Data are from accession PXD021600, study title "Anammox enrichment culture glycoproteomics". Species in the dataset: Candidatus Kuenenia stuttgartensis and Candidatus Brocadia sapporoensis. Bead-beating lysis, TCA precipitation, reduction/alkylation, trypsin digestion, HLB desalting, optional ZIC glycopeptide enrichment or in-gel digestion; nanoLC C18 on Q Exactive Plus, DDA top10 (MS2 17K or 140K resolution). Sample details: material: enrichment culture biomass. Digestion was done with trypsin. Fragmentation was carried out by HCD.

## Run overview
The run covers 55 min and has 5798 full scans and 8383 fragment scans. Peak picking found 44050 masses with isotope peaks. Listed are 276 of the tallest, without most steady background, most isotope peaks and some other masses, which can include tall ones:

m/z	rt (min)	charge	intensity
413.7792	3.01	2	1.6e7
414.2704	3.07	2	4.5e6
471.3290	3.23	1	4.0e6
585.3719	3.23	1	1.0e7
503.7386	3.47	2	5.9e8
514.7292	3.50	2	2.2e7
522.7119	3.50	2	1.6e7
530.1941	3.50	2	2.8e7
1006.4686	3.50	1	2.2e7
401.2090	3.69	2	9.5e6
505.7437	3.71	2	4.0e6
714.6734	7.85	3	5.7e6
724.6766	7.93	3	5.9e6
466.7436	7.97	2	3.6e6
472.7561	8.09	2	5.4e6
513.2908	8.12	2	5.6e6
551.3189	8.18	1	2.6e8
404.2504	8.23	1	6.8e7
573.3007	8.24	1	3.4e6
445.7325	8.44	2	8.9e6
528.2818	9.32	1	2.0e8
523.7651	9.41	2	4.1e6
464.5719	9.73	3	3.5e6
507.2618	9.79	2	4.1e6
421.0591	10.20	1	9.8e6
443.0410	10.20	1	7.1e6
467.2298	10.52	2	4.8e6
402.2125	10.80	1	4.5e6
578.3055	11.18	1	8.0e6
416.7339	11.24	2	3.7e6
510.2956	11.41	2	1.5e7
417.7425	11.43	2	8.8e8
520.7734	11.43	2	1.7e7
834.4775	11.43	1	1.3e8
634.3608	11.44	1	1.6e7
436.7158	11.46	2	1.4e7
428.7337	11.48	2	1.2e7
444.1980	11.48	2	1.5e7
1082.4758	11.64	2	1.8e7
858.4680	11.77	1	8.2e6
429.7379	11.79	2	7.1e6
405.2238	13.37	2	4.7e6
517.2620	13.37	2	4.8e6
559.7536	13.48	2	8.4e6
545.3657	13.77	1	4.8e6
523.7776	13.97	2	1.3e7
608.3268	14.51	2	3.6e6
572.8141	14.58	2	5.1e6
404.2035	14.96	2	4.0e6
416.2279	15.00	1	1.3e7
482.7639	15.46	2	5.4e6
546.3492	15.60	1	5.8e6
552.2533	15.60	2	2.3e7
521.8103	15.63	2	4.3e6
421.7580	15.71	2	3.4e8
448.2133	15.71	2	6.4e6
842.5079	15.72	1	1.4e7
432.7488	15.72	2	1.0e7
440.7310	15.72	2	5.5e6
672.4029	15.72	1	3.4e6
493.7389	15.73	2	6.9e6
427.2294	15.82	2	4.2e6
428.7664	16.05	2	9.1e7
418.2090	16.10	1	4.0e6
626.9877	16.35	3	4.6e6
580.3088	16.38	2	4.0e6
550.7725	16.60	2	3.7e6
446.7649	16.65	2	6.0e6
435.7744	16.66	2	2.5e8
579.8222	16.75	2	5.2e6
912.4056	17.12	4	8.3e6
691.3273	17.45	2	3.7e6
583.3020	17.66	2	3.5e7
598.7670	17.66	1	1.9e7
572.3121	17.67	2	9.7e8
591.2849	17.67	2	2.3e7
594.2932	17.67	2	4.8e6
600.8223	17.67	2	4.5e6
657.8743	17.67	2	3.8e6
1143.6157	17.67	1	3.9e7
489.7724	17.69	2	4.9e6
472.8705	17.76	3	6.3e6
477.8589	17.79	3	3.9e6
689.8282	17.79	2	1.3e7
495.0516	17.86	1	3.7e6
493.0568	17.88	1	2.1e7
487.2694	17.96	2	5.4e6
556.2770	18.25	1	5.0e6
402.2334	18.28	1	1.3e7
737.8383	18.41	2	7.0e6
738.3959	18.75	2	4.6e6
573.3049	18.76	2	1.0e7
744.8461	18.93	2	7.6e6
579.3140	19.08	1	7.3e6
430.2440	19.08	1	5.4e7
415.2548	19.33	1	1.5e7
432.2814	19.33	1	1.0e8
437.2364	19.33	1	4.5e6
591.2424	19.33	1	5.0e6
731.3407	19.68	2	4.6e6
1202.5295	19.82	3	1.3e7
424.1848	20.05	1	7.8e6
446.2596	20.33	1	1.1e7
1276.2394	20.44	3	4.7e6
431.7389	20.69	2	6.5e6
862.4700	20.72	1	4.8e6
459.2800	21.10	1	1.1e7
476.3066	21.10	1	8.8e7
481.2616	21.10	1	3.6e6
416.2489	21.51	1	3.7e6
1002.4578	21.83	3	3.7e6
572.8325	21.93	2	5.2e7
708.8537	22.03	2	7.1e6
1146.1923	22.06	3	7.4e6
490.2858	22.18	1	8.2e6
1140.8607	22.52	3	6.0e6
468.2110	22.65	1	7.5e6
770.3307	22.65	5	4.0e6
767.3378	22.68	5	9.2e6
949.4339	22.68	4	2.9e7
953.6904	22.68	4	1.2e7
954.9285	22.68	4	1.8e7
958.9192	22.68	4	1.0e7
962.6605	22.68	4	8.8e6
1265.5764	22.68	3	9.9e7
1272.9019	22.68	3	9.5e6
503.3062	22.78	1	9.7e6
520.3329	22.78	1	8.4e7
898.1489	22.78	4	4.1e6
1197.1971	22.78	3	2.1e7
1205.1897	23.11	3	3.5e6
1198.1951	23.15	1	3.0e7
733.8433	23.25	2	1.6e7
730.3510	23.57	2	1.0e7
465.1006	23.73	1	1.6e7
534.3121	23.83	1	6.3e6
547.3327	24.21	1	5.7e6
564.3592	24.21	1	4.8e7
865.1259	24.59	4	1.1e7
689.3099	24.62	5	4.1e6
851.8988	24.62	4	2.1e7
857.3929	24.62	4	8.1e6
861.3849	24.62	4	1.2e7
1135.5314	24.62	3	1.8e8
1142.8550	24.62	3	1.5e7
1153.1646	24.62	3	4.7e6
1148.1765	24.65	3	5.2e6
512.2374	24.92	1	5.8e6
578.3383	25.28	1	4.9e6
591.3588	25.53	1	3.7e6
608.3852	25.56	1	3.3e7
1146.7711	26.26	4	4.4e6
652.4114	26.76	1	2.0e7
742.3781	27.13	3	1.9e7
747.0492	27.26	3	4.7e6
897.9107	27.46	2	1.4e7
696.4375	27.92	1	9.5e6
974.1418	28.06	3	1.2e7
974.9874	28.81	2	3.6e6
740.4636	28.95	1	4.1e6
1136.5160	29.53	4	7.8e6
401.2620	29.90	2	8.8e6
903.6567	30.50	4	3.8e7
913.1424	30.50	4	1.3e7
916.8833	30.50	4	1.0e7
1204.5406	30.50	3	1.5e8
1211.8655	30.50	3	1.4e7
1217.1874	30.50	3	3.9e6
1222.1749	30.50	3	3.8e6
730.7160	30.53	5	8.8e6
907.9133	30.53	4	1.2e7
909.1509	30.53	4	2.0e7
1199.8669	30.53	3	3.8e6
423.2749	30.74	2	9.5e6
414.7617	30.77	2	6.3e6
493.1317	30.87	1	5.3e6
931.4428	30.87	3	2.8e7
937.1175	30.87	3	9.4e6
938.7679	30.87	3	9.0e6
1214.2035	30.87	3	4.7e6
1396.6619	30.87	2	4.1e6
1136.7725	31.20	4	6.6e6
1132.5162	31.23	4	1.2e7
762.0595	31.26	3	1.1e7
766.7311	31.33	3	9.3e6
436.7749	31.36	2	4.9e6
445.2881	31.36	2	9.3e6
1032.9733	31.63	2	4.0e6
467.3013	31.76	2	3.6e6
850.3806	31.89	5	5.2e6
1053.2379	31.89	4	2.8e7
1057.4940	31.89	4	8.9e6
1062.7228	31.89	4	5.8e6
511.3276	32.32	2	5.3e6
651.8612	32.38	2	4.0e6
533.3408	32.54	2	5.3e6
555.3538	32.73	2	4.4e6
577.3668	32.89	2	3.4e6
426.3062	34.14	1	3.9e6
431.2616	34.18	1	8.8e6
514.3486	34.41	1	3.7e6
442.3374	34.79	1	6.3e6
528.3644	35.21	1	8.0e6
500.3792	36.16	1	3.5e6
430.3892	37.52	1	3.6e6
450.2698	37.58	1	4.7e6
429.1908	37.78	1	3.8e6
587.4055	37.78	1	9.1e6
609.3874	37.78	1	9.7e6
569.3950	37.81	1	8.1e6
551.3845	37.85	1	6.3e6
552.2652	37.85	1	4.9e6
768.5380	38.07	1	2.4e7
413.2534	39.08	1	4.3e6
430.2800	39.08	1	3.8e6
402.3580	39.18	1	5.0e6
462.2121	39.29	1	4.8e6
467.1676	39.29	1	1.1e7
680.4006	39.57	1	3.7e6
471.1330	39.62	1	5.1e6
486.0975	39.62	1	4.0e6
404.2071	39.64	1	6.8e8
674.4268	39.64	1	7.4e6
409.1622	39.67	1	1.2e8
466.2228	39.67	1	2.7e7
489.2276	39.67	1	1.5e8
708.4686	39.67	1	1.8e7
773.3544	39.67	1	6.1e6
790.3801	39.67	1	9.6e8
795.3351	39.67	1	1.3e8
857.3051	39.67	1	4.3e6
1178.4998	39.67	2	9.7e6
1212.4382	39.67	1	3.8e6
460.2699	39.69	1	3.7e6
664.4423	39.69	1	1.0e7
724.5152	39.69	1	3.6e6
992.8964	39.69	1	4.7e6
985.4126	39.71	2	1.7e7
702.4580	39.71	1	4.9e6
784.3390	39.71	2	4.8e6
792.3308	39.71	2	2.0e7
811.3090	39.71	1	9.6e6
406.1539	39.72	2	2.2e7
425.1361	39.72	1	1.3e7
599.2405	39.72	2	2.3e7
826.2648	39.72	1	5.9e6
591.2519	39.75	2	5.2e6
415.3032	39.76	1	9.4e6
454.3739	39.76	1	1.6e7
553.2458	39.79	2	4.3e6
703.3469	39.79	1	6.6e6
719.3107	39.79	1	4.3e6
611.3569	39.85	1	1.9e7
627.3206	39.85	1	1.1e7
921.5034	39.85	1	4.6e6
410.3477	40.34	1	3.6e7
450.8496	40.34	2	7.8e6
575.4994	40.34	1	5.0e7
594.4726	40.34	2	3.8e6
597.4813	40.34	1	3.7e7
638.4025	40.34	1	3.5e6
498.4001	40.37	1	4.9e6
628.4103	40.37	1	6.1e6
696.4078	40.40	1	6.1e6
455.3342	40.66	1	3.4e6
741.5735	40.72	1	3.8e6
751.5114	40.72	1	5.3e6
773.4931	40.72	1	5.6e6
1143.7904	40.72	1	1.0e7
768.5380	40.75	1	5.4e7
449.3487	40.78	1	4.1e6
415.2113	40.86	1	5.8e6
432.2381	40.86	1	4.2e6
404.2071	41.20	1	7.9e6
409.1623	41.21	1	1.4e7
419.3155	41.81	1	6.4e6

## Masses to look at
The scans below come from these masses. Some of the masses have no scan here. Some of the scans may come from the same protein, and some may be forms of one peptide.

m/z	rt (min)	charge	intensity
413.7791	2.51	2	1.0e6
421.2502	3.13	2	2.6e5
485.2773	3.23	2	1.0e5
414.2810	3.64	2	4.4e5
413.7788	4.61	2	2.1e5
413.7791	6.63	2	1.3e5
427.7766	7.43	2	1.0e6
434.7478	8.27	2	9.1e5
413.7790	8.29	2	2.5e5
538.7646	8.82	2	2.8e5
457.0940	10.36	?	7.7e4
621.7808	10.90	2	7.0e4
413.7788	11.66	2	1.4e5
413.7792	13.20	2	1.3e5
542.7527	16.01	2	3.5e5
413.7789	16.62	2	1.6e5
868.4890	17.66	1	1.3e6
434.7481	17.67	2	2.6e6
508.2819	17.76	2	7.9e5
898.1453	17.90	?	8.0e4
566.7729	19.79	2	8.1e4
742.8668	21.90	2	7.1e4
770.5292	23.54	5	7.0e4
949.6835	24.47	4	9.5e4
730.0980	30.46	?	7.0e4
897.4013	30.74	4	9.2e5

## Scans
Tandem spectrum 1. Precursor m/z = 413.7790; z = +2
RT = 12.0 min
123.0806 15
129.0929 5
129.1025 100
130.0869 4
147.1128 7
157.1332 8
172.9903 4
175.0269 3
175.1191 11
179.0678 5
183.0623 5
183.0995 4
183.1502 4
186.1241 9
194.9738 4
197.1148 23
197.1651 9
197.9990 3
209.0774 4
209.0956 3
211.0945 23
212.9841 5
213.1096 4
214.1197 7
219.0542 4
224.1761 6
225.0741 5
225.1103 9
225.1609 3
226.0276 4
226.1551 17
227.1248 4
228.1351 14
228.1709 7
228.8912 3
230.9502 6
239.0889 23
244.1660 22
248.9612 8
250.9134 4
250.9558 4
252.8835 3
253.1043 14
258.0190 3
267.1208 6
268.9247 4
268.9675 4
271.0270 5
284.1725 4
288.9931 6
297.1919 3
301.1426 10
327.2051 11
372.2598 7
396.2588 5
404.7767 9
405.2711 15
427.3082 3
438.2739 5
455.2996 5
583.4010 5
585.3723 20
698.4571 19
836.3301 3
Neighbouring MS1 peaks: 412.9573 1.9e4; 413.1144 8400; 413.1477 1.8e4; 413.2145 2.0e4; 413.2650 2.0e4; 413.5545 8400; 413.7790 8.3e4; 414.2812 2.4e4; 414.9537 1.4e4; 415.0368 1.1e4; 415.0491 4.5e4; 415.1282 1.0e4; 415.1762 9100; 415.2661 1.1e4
Suggested sequence: KLNVKPK (prob. 85%)
Fragment ions:
mz,ion
129.1025,y1-H2O
130.0869,y1-NH3
147.1128,y1
224.1761,b2-H2O
225.1609,b2-NH3
226.1551,y2-H2O
244.1660,y2
327.2051,internal-LNV
372.2598,y3
404.7767,prec-H2O^2
405.2711,prec-NH3^2
438.2739,b4-NH3
455.2996,b4
583.4010,b5
585.3723,y5
698.4571,y6

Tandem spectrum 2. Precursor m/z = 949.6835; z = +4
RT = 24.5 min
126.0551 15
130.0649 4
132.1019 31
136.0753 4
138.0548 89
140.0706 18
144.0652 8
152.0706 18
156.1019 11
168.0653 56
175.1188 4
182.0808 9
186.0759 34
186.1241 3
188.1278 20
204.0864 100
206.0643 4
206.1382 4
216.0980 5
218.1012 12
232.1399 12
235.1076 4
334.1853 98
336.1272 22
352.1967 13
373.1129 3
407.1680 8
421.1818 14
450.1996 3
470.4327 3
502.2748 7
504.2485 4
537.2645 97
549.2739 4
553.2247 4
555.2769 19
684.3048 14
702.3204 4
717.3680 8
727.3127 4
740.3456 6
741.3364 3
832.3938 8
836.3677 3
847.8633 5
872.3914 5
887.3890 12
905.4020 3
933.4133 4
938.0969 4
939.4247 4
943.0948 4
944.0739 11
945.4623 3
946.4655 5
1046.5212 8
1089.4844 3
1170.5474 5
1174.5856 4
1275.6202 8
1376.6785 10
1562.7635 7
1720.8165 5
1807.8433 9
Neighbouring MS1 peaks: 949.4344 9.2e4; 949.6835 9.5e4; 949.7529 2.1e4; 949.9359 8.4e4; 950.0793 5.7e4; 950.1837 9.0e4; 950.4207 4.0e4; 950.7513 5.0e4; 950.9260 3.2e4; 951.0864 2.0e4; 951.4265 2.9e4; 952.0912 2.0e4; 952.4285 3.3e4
Suggested sequence: no confident match

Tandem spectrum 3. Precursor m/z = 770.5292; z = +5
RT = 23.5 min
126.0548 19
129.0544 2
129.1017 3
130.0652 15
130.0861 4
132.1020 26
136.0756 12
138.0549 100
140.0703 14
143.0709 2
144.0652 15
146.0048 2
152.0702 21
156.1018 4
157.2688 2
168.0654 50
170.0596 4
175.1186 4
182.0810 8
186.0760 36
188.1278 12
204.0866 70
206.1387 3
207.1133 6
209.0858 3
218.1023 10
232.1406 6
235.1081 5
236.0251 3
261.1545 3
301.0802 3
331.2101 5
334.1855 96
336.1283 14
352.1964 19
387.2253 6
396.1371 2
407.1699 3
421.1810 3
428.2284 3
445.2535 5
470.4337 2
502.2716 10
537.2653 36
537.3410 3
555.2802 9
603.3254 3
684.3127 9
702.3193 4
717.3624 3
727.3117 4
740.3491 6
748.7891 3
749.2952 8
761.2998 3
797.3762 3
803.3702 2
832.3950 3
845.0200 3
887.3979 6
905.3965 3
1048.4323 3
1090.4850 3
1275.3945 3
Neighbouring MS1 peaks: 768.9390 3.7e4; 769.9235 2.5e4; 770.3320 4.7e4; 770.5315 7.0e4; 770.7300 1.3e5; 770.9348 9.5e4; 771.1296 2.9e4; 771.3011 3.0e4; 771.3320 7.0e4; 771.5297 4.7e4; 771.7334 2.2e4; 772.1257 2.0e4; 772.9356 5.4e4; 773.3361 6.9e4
Suggested sequence: not identified

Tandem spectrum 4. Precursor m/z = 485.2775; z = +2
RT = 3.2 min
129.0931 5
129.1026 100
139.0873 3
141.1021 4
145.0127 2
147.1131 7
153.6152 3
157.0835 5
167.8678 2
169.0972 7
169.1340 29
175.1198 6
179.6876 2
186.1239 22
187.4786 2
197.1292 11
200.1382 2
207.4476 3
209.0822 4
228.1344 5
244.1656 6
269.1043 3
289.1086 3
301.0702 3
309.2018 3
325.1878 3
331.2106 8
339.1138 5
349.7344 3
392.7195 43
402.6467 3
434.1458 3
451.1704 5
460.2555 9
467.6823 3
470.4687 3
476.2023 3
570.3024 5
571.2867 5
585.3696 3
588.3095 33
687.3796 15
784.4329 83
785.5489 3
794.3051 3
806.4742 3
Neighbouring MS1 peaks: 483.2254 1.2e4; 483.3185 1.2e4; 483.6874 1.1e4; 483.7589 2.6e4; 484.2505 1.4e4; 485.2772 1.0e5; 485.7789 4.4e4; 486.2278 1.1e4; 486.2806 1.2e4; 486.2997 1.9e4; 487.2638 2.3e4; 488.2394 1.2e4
Suggested sequence: GKPVQEGVR (prob. 98%)
Fragment ions:
mz,ion
169.0972,b2-NH3
169.1340,internal-PV-CO
175.1198,y1
186.1239,b2
197.1292,internal-PV
200.1382,internal-VQ-CO
228.1344,internal-VQ
325.1878,internal-PVQ
331.2106,y3
392.7195,y7^2
460.2555,y4
570.3024,y5-H2O
571.2867,y5-NH3
588.3095,y5
687.3796,y6
784.4329,y7

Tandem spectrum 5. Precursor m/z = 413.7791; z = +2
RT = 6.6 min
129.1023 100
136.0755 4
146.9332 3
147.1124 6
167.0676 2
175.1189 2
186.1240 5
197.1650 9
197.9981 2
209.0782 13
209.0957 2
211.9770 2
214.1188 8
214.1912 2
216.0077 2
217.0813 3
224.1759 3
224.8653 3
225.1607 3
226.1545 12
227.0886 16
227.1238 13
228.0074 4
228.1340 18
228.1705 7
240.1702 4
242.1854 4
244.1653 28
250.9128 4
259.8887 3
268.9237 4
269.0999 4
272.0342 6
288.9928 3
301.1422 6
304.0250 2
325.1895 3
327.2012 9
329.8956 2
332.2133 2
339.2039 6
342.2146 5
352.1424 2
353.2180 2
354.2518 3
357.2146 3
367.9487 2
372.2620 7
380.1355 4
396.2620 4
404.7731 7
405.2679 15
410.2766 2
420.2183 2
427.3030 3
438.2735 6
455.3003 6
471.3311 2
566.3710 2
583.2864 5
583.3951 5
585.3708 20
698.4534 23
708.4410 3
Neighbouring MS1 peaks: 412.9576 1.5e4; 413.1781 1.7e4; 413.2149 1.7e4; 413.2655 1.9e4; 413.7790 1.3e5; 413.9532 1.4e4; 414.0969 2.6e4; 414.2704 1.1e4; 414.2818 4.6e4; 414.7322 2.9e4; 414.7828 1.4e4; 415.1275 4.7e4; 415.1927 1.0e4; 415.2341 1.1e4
Same precursor as scan 1, but 5 min earlier. Shared peaks include that scan's b4, b5, y1, y2, y3, y5 and y6.
Suggested sequence: KLNVKPK (prob. 95%)
Fragment ions:
mz,ion
129.1023,y1-H2O
147.1124,y1
214.1912,a2
224.1759,b2-H2O
225.1607,b2-NH3
226.1545,y2-H2O
242.1854,b2
244.1653,y2
327.2012,internal-LNV
332.2133,b6-NH3^2
339.2039,b3-NH3
342.2146,internal-NVK
354.2518,y3-H2O
372.2620,y3
404.7731,prec-H2O^2
405.2679,prec-NH3^2
427.3030,a4
438.2735,b4-NH3
455.3003,b4
471.3311,y4
566.3710,b5-NH3
583.3951,b5
585.3708,y5
698.4534,y6

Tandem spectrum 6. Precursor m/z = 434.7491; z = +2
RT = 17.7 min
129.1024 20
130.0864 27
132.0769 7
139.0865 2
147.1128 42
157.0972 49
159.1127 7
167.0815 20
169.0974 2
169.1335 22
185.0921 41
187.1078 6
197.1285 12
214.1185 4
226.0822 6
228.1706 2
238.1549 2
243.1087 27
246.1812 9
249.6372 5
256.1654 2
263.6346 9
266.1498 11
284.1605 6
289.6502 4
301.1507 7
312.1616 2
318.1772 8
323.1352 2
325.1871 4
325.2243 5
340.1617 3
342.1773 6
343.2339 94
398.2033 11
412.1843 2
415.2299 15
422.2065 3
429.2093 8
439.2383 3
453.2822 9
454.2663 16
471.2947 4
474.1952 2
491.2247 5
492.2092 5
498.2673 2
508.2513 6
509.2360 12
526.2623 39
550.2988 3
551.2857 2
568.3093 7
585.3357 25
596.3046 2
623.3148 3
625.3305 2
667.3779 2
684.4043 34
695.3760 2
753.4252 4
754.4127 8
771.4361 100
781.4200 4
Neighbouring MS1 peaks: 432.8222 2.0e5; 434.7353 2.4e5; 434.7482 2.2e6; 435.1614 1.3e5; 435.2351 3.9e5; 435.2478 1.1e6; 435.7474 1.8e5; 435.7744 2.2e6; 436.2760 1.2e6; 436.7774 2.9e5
Suggested sequence: PSVNQPVK (prob. 99%)
Fragment ions:
mz,ion
129.1024,y1-H2O
130.0864,y1-NH3
147.1128,y1
157.0972,a2
159.1127,internal-SV-CO
167.0815,b2-H2O
169.0974,internal-SV-H2O
169.1335,internal-PV-CO
185.0921,b2
187.1078,internal-SV
197.1285,internal-PV
214.1185,internal-VN
228.1706,y2-H2O
243.1087,internal-NQ
246.1812,y2
256.1654,a3
266.1498,b3-H2O
284.1605,b3
301.1507,internal-SVN
325.1871,internal-QPV
325.2243,y3-H2O
340.1617,internal-NQP
342.1773,internal-VNQ
343.2339,y3
398.2033,b4
429.2093,internal-SVNQ
453.2822,y4-H2O
454.2663,y4-NH3
471.2947,y4
498.2673,a5
508.2513,b5-H2O
509.2360,b5-NH3
526.2623,b5
568.3093,y5-NH3
585.3357,y5
623.3148,b6
667.3779,y6-NH3
684.4043,y6
753.4252,y7-H2O
754.4127,y7-NH3
771.4361,y7

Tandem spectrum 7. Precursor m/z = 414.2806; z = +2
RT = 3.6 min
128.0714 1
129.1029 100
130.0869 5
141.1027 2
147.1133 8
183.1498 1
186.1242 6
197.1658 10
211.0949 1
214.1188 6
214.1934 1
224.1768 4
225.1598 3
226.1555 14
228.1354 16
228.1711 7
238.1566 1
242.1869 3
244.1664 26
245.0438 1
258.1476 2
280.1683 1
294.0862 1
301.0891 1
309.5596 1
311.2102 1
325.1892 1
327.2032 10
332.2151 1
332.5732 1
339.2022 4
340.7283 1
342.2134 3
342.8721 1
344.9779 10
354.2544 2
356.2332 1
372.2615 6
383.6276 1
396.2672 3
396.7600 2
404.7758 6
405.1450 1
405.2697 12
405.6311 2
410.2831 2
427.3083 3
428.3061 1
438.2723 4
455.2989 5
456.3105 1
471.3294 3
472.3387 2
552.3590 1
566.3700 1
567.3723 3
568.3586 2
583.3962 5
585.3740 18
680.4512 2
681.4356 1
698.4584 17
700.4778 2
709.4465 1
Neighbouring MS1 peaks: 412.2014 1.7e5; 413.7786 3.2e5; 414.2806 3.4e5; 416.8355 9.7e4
Suggested sequence: KLNVKPK selected as M+1 (prob. 99%)
Fragment ions:
mz,ion
129.1029,y1-H2O
130.0869,y1-NH3
147.1133,y1
214.1934,a2
224.1768,b2-H2O
225.1598,b2-NH3
226.1555,y2-H2O
242.1869,b2
244.1664,y2
327.2032,internal-LNV
332.2151,b6-NH3^2
339.2022,b3-NH3
340.7283,b6^2
342.2134,internal-NVK
356.2332,b3
372.2615,y3
404.7758,prec-H2O^2
405.2697,prec-NH3^2
438.2723,b4-NH3
455.2989,b4
471.3294,y4
566.3700,b5-NH3
567.3723,b5-NH3 M+1
583.3962,b5
585.3740,y5
680.4512,b6
681.4356,y6-NH3
698.4584,y6

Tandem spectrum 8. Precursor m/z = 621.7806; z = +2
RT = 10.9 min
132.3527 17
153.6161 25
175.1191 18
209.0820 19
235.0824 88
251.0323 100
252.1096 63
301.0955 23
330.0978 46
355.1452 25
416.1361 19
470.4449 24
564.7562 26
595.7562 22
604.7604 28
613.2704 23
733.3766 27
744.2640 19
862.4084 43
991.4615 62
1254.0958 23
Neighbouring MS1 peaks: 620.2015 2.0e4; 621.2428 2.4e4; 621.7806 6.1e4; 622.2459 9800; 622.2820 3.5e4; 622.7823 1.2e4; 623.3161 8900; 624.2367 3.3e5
Suggested sequence: NHEEEMNALR (prob. 95%)
Fragment ions:
mz,ion
175.1191,y1
235.0824,b2-NH3
252.1096,b2
564.7562,y9^2
613.2704,prec-NH3^2
733.3766,y6
862.4084,y7
991.4615,y8

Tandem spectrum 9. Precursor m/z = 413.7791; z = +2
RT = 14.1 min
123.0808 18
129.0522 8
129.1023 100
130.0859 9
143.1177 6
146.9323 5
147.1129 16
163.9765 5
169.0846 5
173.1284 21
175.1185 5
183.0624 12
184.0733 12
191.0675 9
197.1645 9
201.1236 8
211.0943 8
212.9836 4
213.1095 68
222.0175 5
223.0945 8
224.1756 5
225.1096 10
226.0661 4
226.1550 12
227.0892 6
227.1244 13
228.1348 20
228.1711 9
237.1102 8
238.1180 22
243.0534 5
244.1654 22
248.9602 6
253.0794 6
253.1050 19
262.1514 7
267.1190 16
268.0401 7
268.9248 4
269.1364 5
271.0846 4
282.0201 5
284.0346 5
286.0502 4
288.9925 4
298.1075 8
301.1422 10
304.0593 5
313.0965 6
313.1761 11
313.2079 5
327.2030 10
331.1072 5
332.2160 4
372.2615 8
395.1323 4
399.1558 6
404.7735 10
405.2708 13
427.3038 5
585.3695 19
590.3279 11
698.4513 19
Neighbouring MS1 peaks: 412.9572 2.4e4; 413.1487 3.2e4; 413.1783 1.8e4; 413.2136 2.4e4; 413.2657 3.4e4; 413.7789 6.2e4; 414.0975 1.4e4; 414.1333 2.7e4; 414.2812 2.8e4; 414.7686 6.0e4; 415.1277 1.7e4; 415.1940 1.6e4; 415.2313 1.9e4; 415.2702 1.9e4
The same precursor as scan 5, but 8 min later. The peaks in common include that scan's y1, y2, y3, y5 and y6.
Suggested sequence: KLNVKPK (prob. 80%)
Fragment ions:
mz,ion
129.1023,y1-H2O
130.0859,y1-NH3
147.1129,y1
224.1756,b2-H2O
226.1550,y2-H2O
244.1654,y2
332.2160,b6-NH3^2
372.2615,y3
404.7735,prec-H2O^2
405.2708,prec-NH3^2
585.3695,y5
698.4513,y6

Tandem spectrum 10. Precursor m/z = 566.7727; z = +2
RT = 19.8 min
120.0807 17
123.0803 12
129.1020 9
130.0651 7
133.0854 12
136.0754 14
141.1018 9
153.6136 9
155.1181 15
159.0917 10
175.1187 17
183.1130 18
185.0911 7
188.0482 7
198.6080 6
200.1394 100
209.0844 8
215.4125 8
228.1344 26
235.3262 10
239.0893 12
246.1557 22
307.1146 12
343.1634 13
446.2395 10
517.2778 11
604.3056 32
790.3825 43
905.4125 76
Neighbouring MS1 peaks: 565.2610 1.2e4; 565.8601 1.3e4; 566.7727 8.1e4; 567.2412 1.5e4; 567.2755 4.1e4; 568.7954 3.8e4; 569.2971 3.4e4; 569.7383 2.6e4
Suggested sequence: NIDWSAAEAR (prob. 98%)
Fragment ions:
mz,ion
159.0917,Imm-W
175.1187,y1
200.1394,a2
228.1344,b2
246.1557,y2
343.1634,b3
446.2395,y4
517.2778,y5
604.3056,y6
790.3825,y7
905.4125,y8

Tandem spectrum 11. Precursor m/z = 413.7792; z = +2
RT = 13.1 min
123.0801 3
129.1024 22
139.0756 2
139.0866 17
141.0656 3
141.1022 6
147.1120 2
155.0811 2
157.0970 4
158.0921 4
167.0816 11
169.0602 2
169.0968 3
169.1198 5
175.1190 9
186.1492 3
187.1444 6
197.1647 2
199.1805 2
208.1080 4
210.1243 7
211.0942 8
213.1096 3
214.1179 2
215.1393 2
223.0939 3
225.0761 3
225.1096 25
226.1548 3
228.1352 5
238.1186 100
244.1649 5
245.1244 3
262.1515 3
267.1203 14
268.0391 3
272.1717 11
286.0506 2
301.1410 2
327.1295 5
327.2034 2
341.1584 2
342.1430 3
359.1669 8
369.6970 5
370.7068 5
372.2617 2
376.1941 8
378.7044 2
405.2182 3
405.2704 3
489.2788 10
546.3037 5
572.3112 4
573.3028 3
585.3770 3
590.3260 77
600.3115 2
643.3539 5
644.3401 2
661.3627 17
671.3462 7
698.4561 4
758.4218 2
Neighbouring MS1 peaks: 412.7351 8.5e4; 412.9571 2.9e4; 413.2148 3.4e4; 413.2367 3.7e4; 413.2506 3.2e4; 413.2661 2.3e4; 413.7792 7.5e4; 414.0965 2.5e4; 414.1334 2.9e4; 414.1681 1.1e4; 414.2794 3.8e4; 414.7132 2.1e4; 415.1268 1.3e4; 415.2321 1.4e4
The same precursor as scan 5, but 6 min later. Shared peaks include that scan's y1, y2, y3, y5 and y6.
Suggested sequence: KLNVKPK (prob. 65%); alternatively KPTKPKK (prob. 5%)
Fragment ions (first sequence):
mz,ion
129.1024,y1-H2O
147.1120,y1
226.1548,y2-H2O
244.1649,y2
372.2617,y3
405.2704,prec-NH3^2
585.3770,y5
698.4561,y6

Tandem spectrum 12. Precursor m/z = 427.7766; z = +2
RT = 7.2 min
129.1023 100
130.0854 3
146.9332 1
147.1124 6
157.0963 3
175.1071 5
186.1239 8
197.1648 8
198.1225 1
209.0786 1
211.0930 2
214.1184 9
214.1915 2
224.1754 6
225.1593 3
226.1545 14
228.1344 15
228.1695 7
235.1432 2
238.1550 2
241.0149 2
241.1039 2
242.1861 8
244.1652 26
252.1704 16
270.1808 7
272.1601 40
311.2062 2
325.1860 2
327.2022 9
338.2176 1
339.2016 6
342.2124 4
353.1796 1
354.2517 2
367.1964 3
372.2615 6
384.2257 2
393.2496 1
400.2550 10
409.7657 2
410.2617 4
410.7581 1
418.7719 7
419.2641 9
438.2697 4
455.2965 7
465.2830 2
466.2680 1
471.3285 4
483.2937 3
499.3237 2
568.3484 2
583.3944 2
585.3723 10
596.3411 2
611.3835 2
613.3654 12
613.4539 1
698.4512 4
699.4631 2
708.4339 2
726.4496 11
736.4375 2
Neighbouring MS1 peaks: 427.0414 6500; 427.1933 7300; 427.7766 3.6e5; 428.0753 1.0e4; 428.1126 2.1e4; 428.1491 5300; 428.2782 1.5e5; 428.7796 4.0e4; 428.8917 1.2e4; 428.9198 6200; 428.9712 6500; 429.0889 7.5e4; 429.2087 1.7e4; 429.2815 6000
Suggested sequence: unassigned

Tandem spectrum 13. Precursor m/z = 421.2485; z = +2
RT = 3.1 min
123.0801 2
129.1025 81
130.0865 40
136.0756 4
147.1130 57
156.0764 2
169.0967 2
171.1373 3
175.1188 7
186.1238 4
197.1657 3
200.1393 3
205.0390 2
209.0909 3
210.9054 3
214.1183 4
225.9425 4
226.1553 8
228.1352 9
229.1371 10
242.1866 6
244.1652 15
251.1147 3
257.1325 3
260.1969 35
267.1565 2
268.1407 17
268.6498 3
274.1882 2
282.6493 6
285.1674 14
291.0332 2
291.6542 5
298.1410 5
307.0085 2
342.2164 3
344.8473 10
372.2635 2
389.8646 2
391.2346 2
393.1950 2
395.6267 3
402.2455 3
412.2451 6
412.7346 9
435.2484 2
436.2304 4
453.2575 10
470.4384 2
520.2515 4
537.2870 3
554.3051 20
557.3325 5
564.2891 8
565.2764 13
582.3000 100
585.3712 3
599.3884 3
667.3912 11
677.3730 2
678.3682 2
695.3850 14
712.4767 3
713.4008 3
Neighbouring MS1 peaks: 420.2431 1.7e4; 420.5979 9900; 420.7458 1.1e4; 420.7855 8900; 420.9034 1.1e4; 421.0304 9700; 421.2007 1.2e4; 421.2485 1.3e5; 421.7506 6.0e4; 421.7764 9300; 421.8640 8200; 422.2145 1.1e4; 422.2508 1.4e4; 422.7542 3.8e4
Suggested sequence: QRPAEIK (prob. 85%)
Fragment ions:
mz,ion
129.1025,y1-H2O
130.0865,y1-NH3
147.1130,y1
169.0967,internal-PA
242.1866,y2-H2O
260.1969,y2
267.1565,b2-H2O
268.1407,b2-NH3
282.6493,b5-H2O^2
285.1674,b2
291.6542,b5^2
298.1410,internal-PAE
412.2451,prec-H2O^2
412.7346,prec-NH3^2
435.2484,b4-H2O
436.2304,b4-NH3
453.2575,b4
554.3051,a5
557.3325,y5
564.2891,b5-H2O
565.2764,b5-NH3
582.3000,b5
667.3912,a6
677.3730,b6-H2O
695.3850,b6

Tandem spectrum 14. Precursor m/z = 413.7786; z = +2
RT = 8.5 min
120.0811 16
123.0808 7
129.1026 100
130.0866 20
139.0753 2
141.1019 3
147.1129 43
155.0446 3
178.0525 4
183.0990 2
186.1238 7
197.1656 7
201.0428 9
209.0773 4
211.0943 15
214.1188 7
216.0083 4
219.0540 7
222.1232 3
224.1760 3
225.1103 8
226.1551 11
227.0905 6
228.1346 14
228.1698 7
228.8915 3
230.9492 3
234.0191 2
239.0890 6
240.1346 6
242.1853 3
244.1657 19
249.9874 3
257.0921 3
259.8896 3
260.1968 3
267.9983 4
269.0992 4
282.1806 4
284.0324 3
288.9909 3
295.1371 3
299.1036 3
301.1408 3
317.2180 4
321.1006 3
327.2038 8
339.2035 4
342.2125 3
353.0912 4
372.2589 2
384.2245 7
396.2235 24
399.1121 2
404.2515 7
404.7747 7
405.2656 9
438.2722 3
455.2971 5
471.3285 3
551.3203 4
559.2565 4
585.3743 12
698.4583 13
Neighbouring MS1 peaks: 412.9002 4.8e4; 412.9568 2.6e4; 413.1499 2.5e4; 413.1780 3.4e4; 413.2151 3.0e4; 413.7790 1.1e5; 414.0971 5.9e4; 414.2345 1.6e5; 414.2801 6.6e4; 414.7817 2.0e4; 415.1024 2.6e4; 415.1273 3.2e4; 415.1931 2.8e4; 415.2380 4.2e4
The same precursor as scan 1, but 4 min earlier. Recurring here: scan 1's b4, y1, y2, y3, y5 and y6.
Suggested sequence: KLNVKPK (prob. 95%)
Fragment ions:
mz,ion
129.1026,y1-H2O
130.0866,y1-NH3
147.1129,y1
224.1760,b2-H2O
226.1551,y2-H2O
242.1853,b2
244.1657,y2
327.2038,internal-LNV
339.2035,b3-NH3
342.2125,internal-NVK
372.2589,y3
404.7747,prec-H2O^2
405.2656,prec-NH3^2
438.2722,b4-NH3
455.2971,b4
471.3285,y4
585.3743,y5
698.4583,y6

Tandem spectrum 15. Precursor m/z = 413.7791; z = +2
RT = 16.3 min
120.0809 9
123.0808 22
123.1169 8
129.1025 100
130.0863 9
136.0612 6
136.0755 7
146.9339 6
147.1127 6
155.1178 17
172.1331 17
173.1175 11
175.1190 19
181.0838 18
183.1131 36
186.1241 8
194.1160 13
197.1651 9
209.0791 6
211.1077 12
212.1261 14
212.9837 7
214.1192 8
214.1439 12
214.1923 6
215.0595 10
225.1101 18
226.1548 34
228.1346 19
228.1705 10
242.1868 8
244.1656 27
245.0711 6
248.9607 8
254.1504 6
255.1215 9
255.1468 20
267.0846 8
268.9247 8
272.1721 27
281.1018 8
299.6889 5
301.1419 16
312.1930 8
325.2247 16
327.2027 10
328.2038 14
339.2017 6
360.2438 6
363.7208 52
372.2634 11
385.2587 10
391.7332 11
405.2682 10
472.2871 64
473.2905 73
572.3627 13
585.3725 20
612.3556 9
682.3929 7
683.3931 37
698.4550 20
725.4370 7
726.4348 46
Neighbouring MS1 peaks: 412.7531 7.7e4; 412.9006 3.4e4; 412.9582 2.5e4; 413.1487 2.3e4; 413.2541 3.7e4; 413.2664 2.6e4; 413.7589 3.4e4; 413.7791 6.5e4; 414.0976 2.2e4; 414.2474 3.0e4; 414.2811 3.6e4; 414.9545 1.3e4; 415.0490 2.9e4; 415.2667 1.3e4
The same precursor as scan 5, but 10 min later. Shared peaks include that scan's b2, y1, y2, y3, y5 and y6.
Suggested sequence: KLNVKPK (prob. 65%)
Fragment ions:
mz,ion
129.1025,y1-H2O
130.0863,y1-NH3
147.1127,y1
214.1923,a2
226.1548,y2-H2O
242.1868,b2
244.1656,y2
339.2017,b3-NH3
372.2634,y3
405.2682,prec-NH3^2
585.3725,y5
698.4550,y6

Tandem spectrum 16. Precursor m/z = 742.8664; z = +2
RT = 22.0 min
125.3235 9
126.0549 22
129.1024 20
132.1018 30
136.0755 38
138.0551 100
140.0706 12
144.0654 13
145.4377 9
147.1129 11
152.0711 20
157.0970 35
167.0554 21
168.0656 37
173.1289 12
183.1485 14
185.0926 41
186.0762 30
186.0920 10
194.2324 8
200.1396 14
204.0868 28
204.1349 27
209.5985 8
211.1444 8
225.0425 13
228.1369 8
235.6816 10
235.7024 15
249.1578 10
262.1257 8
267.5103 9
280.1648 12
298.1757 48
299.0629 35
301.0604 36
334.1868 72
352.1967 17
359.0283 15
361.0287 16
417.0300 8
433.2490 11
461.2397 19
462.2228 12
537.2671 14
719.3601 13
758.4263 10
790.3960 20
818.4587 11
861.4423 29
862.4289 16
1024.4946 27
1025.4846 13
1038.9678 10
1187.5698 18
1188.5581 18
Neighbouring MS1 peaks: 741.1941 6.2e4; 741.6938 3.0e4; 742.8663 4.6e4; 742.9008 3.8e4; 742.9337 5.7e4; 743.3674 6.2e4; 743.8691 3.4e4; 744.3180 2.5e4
Suggested sequence: SPIYYAAGSIEEGK (prob. 99%)
Fragment ions:
mz,ion
129.1024,y1-H2O
136.0755,Imm-Y
147.1129,y1
157.0970,a2
185.0926,b2
204.1349,y2
280.1648,b3-H2O
298.1757,b3
433.2490,a4
461.2397,b4
462.2228,y4
719.3601,y7
790.3960,y8
861.4423,y9
1024.4946,y10
1187.5698,y11

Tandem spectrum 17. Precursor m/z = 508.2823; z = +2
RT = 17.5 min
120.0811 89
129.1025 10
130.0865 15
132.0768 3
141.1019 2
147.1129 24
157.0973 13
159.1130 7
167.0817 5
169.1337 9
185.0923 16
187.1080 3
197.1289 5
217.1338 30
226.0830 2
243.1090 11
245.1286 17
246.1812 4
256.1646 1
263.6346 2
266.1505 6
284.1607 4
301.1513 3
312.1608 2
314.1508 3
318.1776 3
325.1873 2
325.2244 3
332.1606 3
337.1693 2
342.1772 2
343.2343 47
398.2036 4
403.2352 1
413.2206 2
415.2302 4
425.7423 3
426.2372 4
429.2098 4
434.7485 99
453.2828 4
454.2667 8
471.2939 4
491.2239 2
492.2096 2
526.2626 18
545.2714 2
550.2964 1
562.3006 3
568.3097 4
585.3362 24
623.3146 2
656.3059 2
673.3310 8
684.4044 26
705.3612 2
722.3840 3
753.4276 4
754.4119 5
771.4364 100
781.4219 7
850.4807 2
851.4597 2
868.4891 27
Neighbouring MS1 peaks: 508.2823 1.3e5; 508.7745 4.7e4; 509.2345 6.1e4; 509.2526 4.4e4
Compared with scan 6, the neutral mass is about 147.07 Da heavier. The peaks in common include scan 6's y1, y2, y3, y4, y5, y6 and y7. Moved by the same mass: that scan's b2 to 332.1606 (b3 here), b4 to 545.2714 (b5 here), b5 to 673.3310 (b6 here).
Suggested sequence: FPSVNQPVK (prob. 99%)
Fragment ions:
mz,ion
120.0811,Imm-F
129.1025,y1-H2O
130.0865,y1-NH3
147.1129,y1
157.0973,internal-PS-CO
159.1130,internal-SV-CO
167.0817,internal-PS-H2O
169.1337,internal-PV-CO
185.0923,internal-PS
187.1080,internal-SV
197.1289,internal-PV
217.1338,a2
243.1090,internal-NQ
245.1286,b2
246.1812,y2
266.1505,internal-PSV-H2O
284.1607,internal-PSV
301.1513,internal-SVN
314.1508,b3-H2O
325.1873,internal-QPV
325.2244,y3-H2O
332.1606,b3
342.1772,internal-VNQ
343.2343,y3
398.2036,internal-PSVN
413.2206,b4-H2O
425.7423,y8-H2O^2
426.2372,y8-NH3^2
429.2098,internal-SVNQ
434.7485,y8^2
453.2828,y4-H2O
454.2667,y4-NH3
471.2939,y4
526.2626,internal-PSVNQ
545.2714,b5
568.3097,y5-NH3
585.3362,y5
623.3146,internal-PSVNQP
656.3059,b6-NH3
673.3310,b6
684.4044,y6
753.4276,y7-H2O
754.4119,y7-NH3
771.4364,y7
850.4807,y8-H2O
851.4597,y8-NH3
868.4891,y8

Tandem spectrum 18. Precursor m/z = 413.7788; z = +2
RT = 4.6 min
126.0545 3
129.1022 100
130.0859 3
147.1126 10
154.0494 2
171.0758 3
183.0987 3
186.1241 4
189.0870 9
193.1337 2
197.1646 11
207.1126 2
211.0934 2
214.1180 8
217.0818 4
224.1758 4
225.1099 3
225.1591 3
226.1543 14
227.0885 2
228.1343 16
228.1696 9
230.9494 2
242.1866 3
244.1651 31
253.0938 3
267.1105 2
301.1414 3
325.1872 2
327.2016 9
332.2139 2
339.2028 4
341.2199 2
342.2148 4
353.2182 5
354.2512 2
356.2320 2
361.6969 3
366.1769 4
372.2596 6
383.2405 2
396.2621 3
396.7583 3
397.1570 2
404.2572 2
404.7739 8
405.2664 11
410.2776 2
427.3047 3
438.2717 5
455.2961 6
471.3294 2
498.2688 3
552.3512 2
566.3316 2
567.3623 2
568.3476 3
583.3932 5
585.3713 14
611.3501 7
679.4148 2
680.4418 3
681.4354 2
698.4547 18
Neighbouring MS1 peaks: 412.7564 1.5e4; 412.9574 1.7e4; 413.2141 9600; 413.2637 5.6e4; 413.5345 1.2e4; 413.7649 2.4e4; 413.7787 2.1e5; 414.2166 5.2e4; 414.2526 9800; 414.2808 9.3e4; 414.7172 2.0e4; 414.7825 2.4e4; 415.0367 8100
Same precursor as scan 1, but 7 min earlier. Recurring here: that scan's b4, b5, y1, y2, y3, y5 and y6.
Suggested sequence: KLNVKPK (prob. 95%)
Fragment ions:
mz,ion
129.1022,y1-H2O
130.0859,y1-NH3
147.1126,y1
224.1758,b2-H2O
225.1591,b2-NH3
226.1543,y2-H2O
242.1866,b2
244.1651,y2
327.2016,internal-LNV
332.2139,b6-NH3^2
339.2028,b3-NH3
341.2199,y6-NH3^2
342.2148,internal-NVK
354.2512,y3-H2O
356.2320,b3
372.2596,y3
404.7739,prec-H2O^2
405.2664,prec-NH3^2
427.3047,a4
438.2717,b4-NH3
455.2961,b4
471.3294,y4
568.3476,y5-NH3
583.3932,b5
585.3713,y5
680.4418,b6
681.4354,y6-NH3
698.4547,y6

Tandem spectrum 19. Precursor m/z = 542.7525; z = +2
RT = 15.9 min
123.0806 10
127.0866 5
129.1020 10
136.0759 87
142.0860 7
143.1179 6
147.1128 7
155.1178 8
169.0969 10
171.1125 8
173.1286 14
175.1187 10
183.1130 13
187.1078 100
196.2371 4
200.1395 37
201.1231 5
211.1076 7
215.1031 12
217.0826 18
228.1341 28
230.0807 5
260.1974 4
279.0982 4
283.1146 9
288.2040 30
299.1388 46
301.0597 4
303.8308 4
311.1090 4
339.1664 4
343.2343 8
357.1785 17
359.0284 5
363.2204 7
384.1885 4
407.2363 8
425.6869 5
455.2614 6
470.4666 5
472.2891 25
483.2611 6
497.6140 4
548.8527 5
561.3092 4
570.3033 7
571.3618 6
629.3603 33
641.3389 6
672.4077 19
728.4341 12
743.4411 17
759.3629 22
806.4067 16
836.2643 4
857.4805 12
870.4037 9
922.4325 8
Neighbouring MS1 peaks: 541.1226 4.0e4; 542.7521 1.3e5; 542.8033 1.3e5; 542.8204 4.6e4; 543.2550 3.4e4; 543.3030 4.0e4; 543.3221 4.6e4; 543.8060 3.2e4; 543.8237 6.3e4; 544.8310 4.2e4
Suggested sequence: DVDNAYM[Oxidation]IK (prob. 85%)
Fragment ions:
mz,ion
129.1020,y1-H2O
136.0759,Imm-Y
147.1128,y1
187.1078,a2
215.1031,b2
260.1974,y2
343.2343,y3-CH4SO
407.2363,y3
570.3033,y4
641.3389,y5
806.4067,y7-CH4SO
870.4037,y7

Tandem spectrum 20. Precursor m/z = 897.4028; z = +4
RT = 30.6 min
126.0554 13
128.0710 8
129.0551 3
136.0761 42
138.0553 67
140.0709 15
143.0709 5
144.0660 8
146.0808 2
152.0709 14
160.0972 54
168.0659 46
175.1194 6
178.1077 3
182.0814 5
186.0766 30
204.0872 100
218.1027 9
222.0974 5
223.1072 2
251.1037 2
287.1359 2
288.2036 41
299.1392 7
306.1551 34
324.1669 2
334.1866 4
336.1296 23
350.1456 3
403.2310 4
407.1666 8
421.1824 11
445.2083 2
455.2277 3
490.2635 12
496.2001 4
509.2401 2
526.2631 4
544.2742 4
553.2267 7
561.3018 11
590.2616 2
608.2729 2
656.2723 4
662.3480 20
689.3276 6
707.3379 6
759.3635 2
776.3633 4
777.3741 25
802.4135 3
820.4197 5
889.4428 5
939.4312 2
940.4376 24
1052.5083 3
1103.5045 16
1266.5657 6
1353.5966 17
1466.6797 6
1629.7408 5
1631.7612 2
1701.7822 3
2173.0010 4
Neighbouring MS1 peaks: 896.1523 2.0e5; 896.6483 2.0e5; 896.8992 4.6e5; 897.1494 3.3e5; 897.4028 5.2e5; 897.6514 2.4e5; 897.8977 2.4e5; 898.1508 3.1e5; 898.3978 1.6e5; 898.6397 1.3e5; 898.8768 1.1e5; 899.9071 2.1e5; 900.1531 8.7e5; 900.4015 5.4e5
Suggested sequence: no peptide assigned

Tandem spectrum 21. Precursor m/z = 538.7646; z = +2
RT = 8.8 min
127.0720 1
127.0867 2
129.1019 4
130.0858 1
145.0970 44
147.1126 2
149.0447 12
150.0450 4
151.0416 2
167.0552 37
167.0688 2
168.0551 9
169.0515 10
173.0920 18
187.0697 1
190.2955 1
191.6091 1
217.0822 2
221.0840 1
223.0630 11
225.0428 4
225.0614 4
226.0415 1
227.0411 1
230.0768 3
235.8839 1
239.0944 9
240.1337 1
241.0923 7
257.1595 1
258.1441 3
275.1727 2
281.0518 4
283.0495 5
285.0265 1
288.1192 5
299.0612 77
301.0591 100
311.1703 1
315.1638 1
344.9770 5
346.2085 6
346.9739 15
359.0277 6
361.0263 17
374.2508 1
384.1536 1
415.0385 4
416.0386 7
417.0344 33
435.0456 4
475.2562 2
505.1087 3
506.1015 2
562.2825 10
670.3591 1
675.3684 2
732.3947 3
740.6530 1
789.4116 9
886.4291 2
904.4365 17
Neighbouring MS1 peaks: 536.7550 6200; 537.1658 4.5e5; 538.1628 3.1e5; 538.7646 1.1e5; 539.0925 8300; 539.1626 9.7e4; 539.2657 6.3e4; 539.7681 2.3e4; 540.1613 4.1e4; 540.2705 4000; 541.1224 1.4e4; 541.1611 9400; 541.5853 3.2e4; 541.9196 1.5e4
Suggested sequence: TADGGLSEAQK (prob. 99%)
Fragment ions:
mz,ion
129.1019,y1-H2O
130.0858,y1-NH3
145.0970,a2
147.1126,y1
173.0920,b2
230.0768,internal-DGG
257.1595,y2-H2O
258.1441,y2-NH3
275.1727,y2
288.1192,b3
315.1638,internal-GGLS
346.2085,y3
384.1536,b5-H2O
475.2562,y4
562.2825,y5
675.3684,y6
732.3947,y7
789.4116,y8
886.4291,y9-H2O
904.4365,y9

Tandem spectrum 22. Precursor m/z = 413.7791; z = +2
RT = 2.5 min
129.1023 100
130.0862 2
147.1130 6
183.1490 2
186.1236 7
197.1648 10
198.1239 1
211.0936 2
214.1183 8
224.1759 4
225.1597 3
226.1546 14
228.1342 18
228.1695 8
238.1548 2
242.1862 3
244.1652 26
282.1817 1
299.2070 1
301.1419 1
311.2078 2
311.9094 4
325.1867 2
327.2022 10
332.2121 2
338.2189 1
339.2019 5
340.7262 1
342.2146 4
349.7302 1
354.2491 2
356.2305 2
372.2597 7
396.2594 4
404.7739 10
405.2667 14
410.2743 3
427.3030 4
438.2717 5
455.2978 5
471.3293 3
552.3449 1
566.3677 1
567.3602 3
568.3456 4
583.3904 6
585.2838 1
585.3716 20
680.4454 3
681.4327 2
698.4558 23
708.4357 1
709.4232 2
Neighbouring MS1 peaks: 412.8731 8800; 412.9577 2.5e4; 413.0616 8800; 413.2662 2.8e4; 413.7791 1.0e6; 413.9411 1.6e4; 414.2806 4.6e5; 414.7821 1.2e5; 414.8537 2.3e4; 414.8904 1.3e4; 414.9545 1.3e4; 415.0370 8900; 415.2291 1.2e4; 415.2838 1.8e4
Same precursor as scan 5, but 4 min earlier. Recurring here: that scan's b4, b5, y1, y2, y3, y4, y5 and y6.
Suggested sequence: KLNVKPK (prob. 95%)
Fragment ions:
mz,ion
129.1023,y1-H2O
130.0862,y1-NH3
147.1130,y1
186.1236,internal-NV-CO
214.1183,internal-NV
224.1759,b2-H2O
225.1597,b2-NH3
226.1546,y2-H2O
228.1342,internal-LN
228.1695,internal-VK
242.1862,b2
244.1652,y2
327.2022,internal-LNV
332.2121,b6-NH3^2
338.2189,b3-H2O
339.2019,b3-NH3
340.7262,b6^2
342.2146,internal-NVK
349.7302,y6^2
354.2491,y3-H2O
356.2305,b3
372.2597,y3
404.7739,prec-H2O^2
405.2667,prec-NH3^2
427.3030,a4
438.2717,b4-NH3
455.2978,b4
471.3293,y4
566.3677,b5-NH3
568.3456,y5-NH3
583.3904,b5
585.3716,y5
680.4454,b6
681.4327,y6-NH3
698.4558,y6

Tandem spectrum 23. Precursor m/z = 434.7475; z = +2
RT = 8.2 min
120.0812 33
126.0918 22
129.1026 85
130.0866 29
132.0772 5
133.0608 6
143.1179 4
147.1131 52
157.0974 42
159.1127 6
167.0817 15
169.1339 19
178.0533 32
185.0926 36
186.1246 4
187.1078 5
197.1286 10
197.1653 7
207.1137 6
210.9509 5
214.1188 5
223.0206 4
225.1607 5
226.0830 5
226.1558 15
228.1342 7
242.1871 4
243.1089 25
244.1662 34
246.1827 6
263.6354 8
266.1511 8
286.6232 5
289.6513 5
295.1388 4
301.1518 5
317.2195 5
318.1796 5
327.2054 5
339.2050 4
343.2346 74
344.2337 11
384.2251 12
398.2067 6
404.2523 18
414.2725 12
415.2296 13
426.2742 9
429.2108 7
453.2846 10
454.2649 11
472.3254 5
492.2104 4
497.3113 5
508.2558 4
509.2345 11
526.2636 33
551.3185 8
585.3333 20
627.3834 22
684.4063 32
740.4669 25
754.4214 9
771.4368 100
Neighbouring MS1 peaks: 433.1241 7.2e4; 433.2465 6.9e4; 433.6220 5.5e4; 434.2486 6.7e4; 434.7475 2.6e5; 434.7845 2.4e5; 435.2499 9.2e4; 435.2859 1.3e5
Same precursor as scan 6, but 9 min earlier. Shared peaks include that scan's b4, b5, y1, y2, y3, y5, y6 and y7.
Suggested sequence: PSVNQPVK (prob. 99%)
Fragment ions:
mz,ion
129.1026,y1-H2O
130.0866,y1-NH3
147.1131,y1
157.0974,a2
159.1127,internal-SV-CO
167.0817,b2-H2O
169.1339,internal-PV-CO
185.0926,b2
186.1246,internal-VN-CO
187.1078,internal-SV
197.1286,internal-PV
214.1188,internal-VN
243.1089,internal-NQ
246.1827,y2
266.1511,b3-H2O
301.1518,internal-SVN
343.2346,y3
398.2067,b4
429.2108,internal-SVNQ
453.2846,y4-H2O
454.2649,y4-NH3
508.2558,b5-H2O
509.2345,b5-NH3
526.2636,b5
585.3333,y5
684.4063,y6
771.4368,y7

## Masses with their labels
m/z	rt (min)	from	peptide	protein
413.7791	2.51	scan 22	KLNVKPK	Big-1 domain-containing protein (A0A1V6M343)
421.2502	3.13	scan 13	QRPAEIK	KRT14 of Homo sapiens (or a close relative), a contaminant
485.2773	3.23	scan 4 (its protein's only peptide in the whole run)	GKPVQEGVR	Cytochrome B6 (A0A1V6M096) (rests on one peptide)
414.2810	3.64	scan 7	KLNVKPK selected as M+1	Big-1 domain-containing protein (A0A1V6M343)
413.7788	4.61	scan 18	KLNVKPK	Big-1 domain-containing protein (A0A1V6M343)
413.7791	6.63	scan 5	KLNVKPK	Big-1 domain-containing protein (A0A1V6M343)
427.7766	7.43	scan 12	unknown	-
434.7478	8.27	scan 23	PSVNQPVK	Big-1 domain-containing protein (A0A1V6M343)
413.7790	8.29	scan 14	KLNVKPK	Big-1 domain-containing protein (A0A1V6M343)
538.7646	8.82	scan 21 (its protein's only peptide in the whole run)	TADGGLSEAQK	Heme transporter CcmC (A0A1V6LWN1) (rests on one peptide)
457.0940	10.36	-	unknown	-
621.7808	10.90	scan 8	NHEEEMNALR	KRT14 of Homo sapiens (or a close relative), a contaminant
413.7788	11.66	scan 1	KLNVKPK	Big-1 domain-containing protein (A0A1V6M343)
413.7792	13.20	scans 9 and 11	KLNVKPK (uncertain)	Big-1 domain-containing protein (A0A1V6M343), if the peptide is right
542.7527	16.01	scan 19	DVDNAYM[Oxidation]IK	KRT2 of Homo sapiens (or a close relative), a contaminant
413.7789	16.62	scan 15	KLNVKPK (uncertain)	Big-1 domain-containing protein (A0A1V6M343), if the peptide is right
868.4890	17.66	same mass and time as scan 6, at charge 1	PSVNQPVK	Big-1 domain-containing protein (A0A1V6M343)
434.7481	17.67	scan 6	PSVNQPVK	Big-1 domain-containing protein (A0A1V6M343)
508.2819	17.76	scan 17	FPSVNQPVK	Big-1 domain-containing protein (A0A1V6M343)
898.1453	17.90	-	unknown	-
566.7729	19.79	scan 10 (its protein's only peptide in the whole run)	NIDWSAAEAR	superoxide dismutase (A0A1V6M077) (rests on one peptide)
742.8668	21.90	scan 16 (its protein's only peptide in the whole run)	SPIYYAAGSIEEGK	Hydrazine synthase alpha subunit middle domain-containing protein (A0A1V6LWQ0) (rests on one peptide)
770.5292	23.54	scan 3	unknown	-
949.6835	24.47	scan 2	unknown	-
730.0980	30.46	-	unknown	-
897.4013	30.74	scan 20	unknown	-

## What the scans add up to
- Scans 1, 5, 6, 7, 14, 17, 18, 22 and 23: 3 peptides of Big-1 domain-containing protein (BIY37_01215, A0A1V6M343). These scans cover residues 402-408 and 430-438 of its 498 residues. Scans 9, 11 and 15 may belong here too.
- Scans 8 and 13: 2 peptides of Keratin, type I cytoskeletal 14 (KRT14, P02533, Homo sapiens), a common contaminant. These scans cover residues 154-160 and 252-261 of its 472 residues.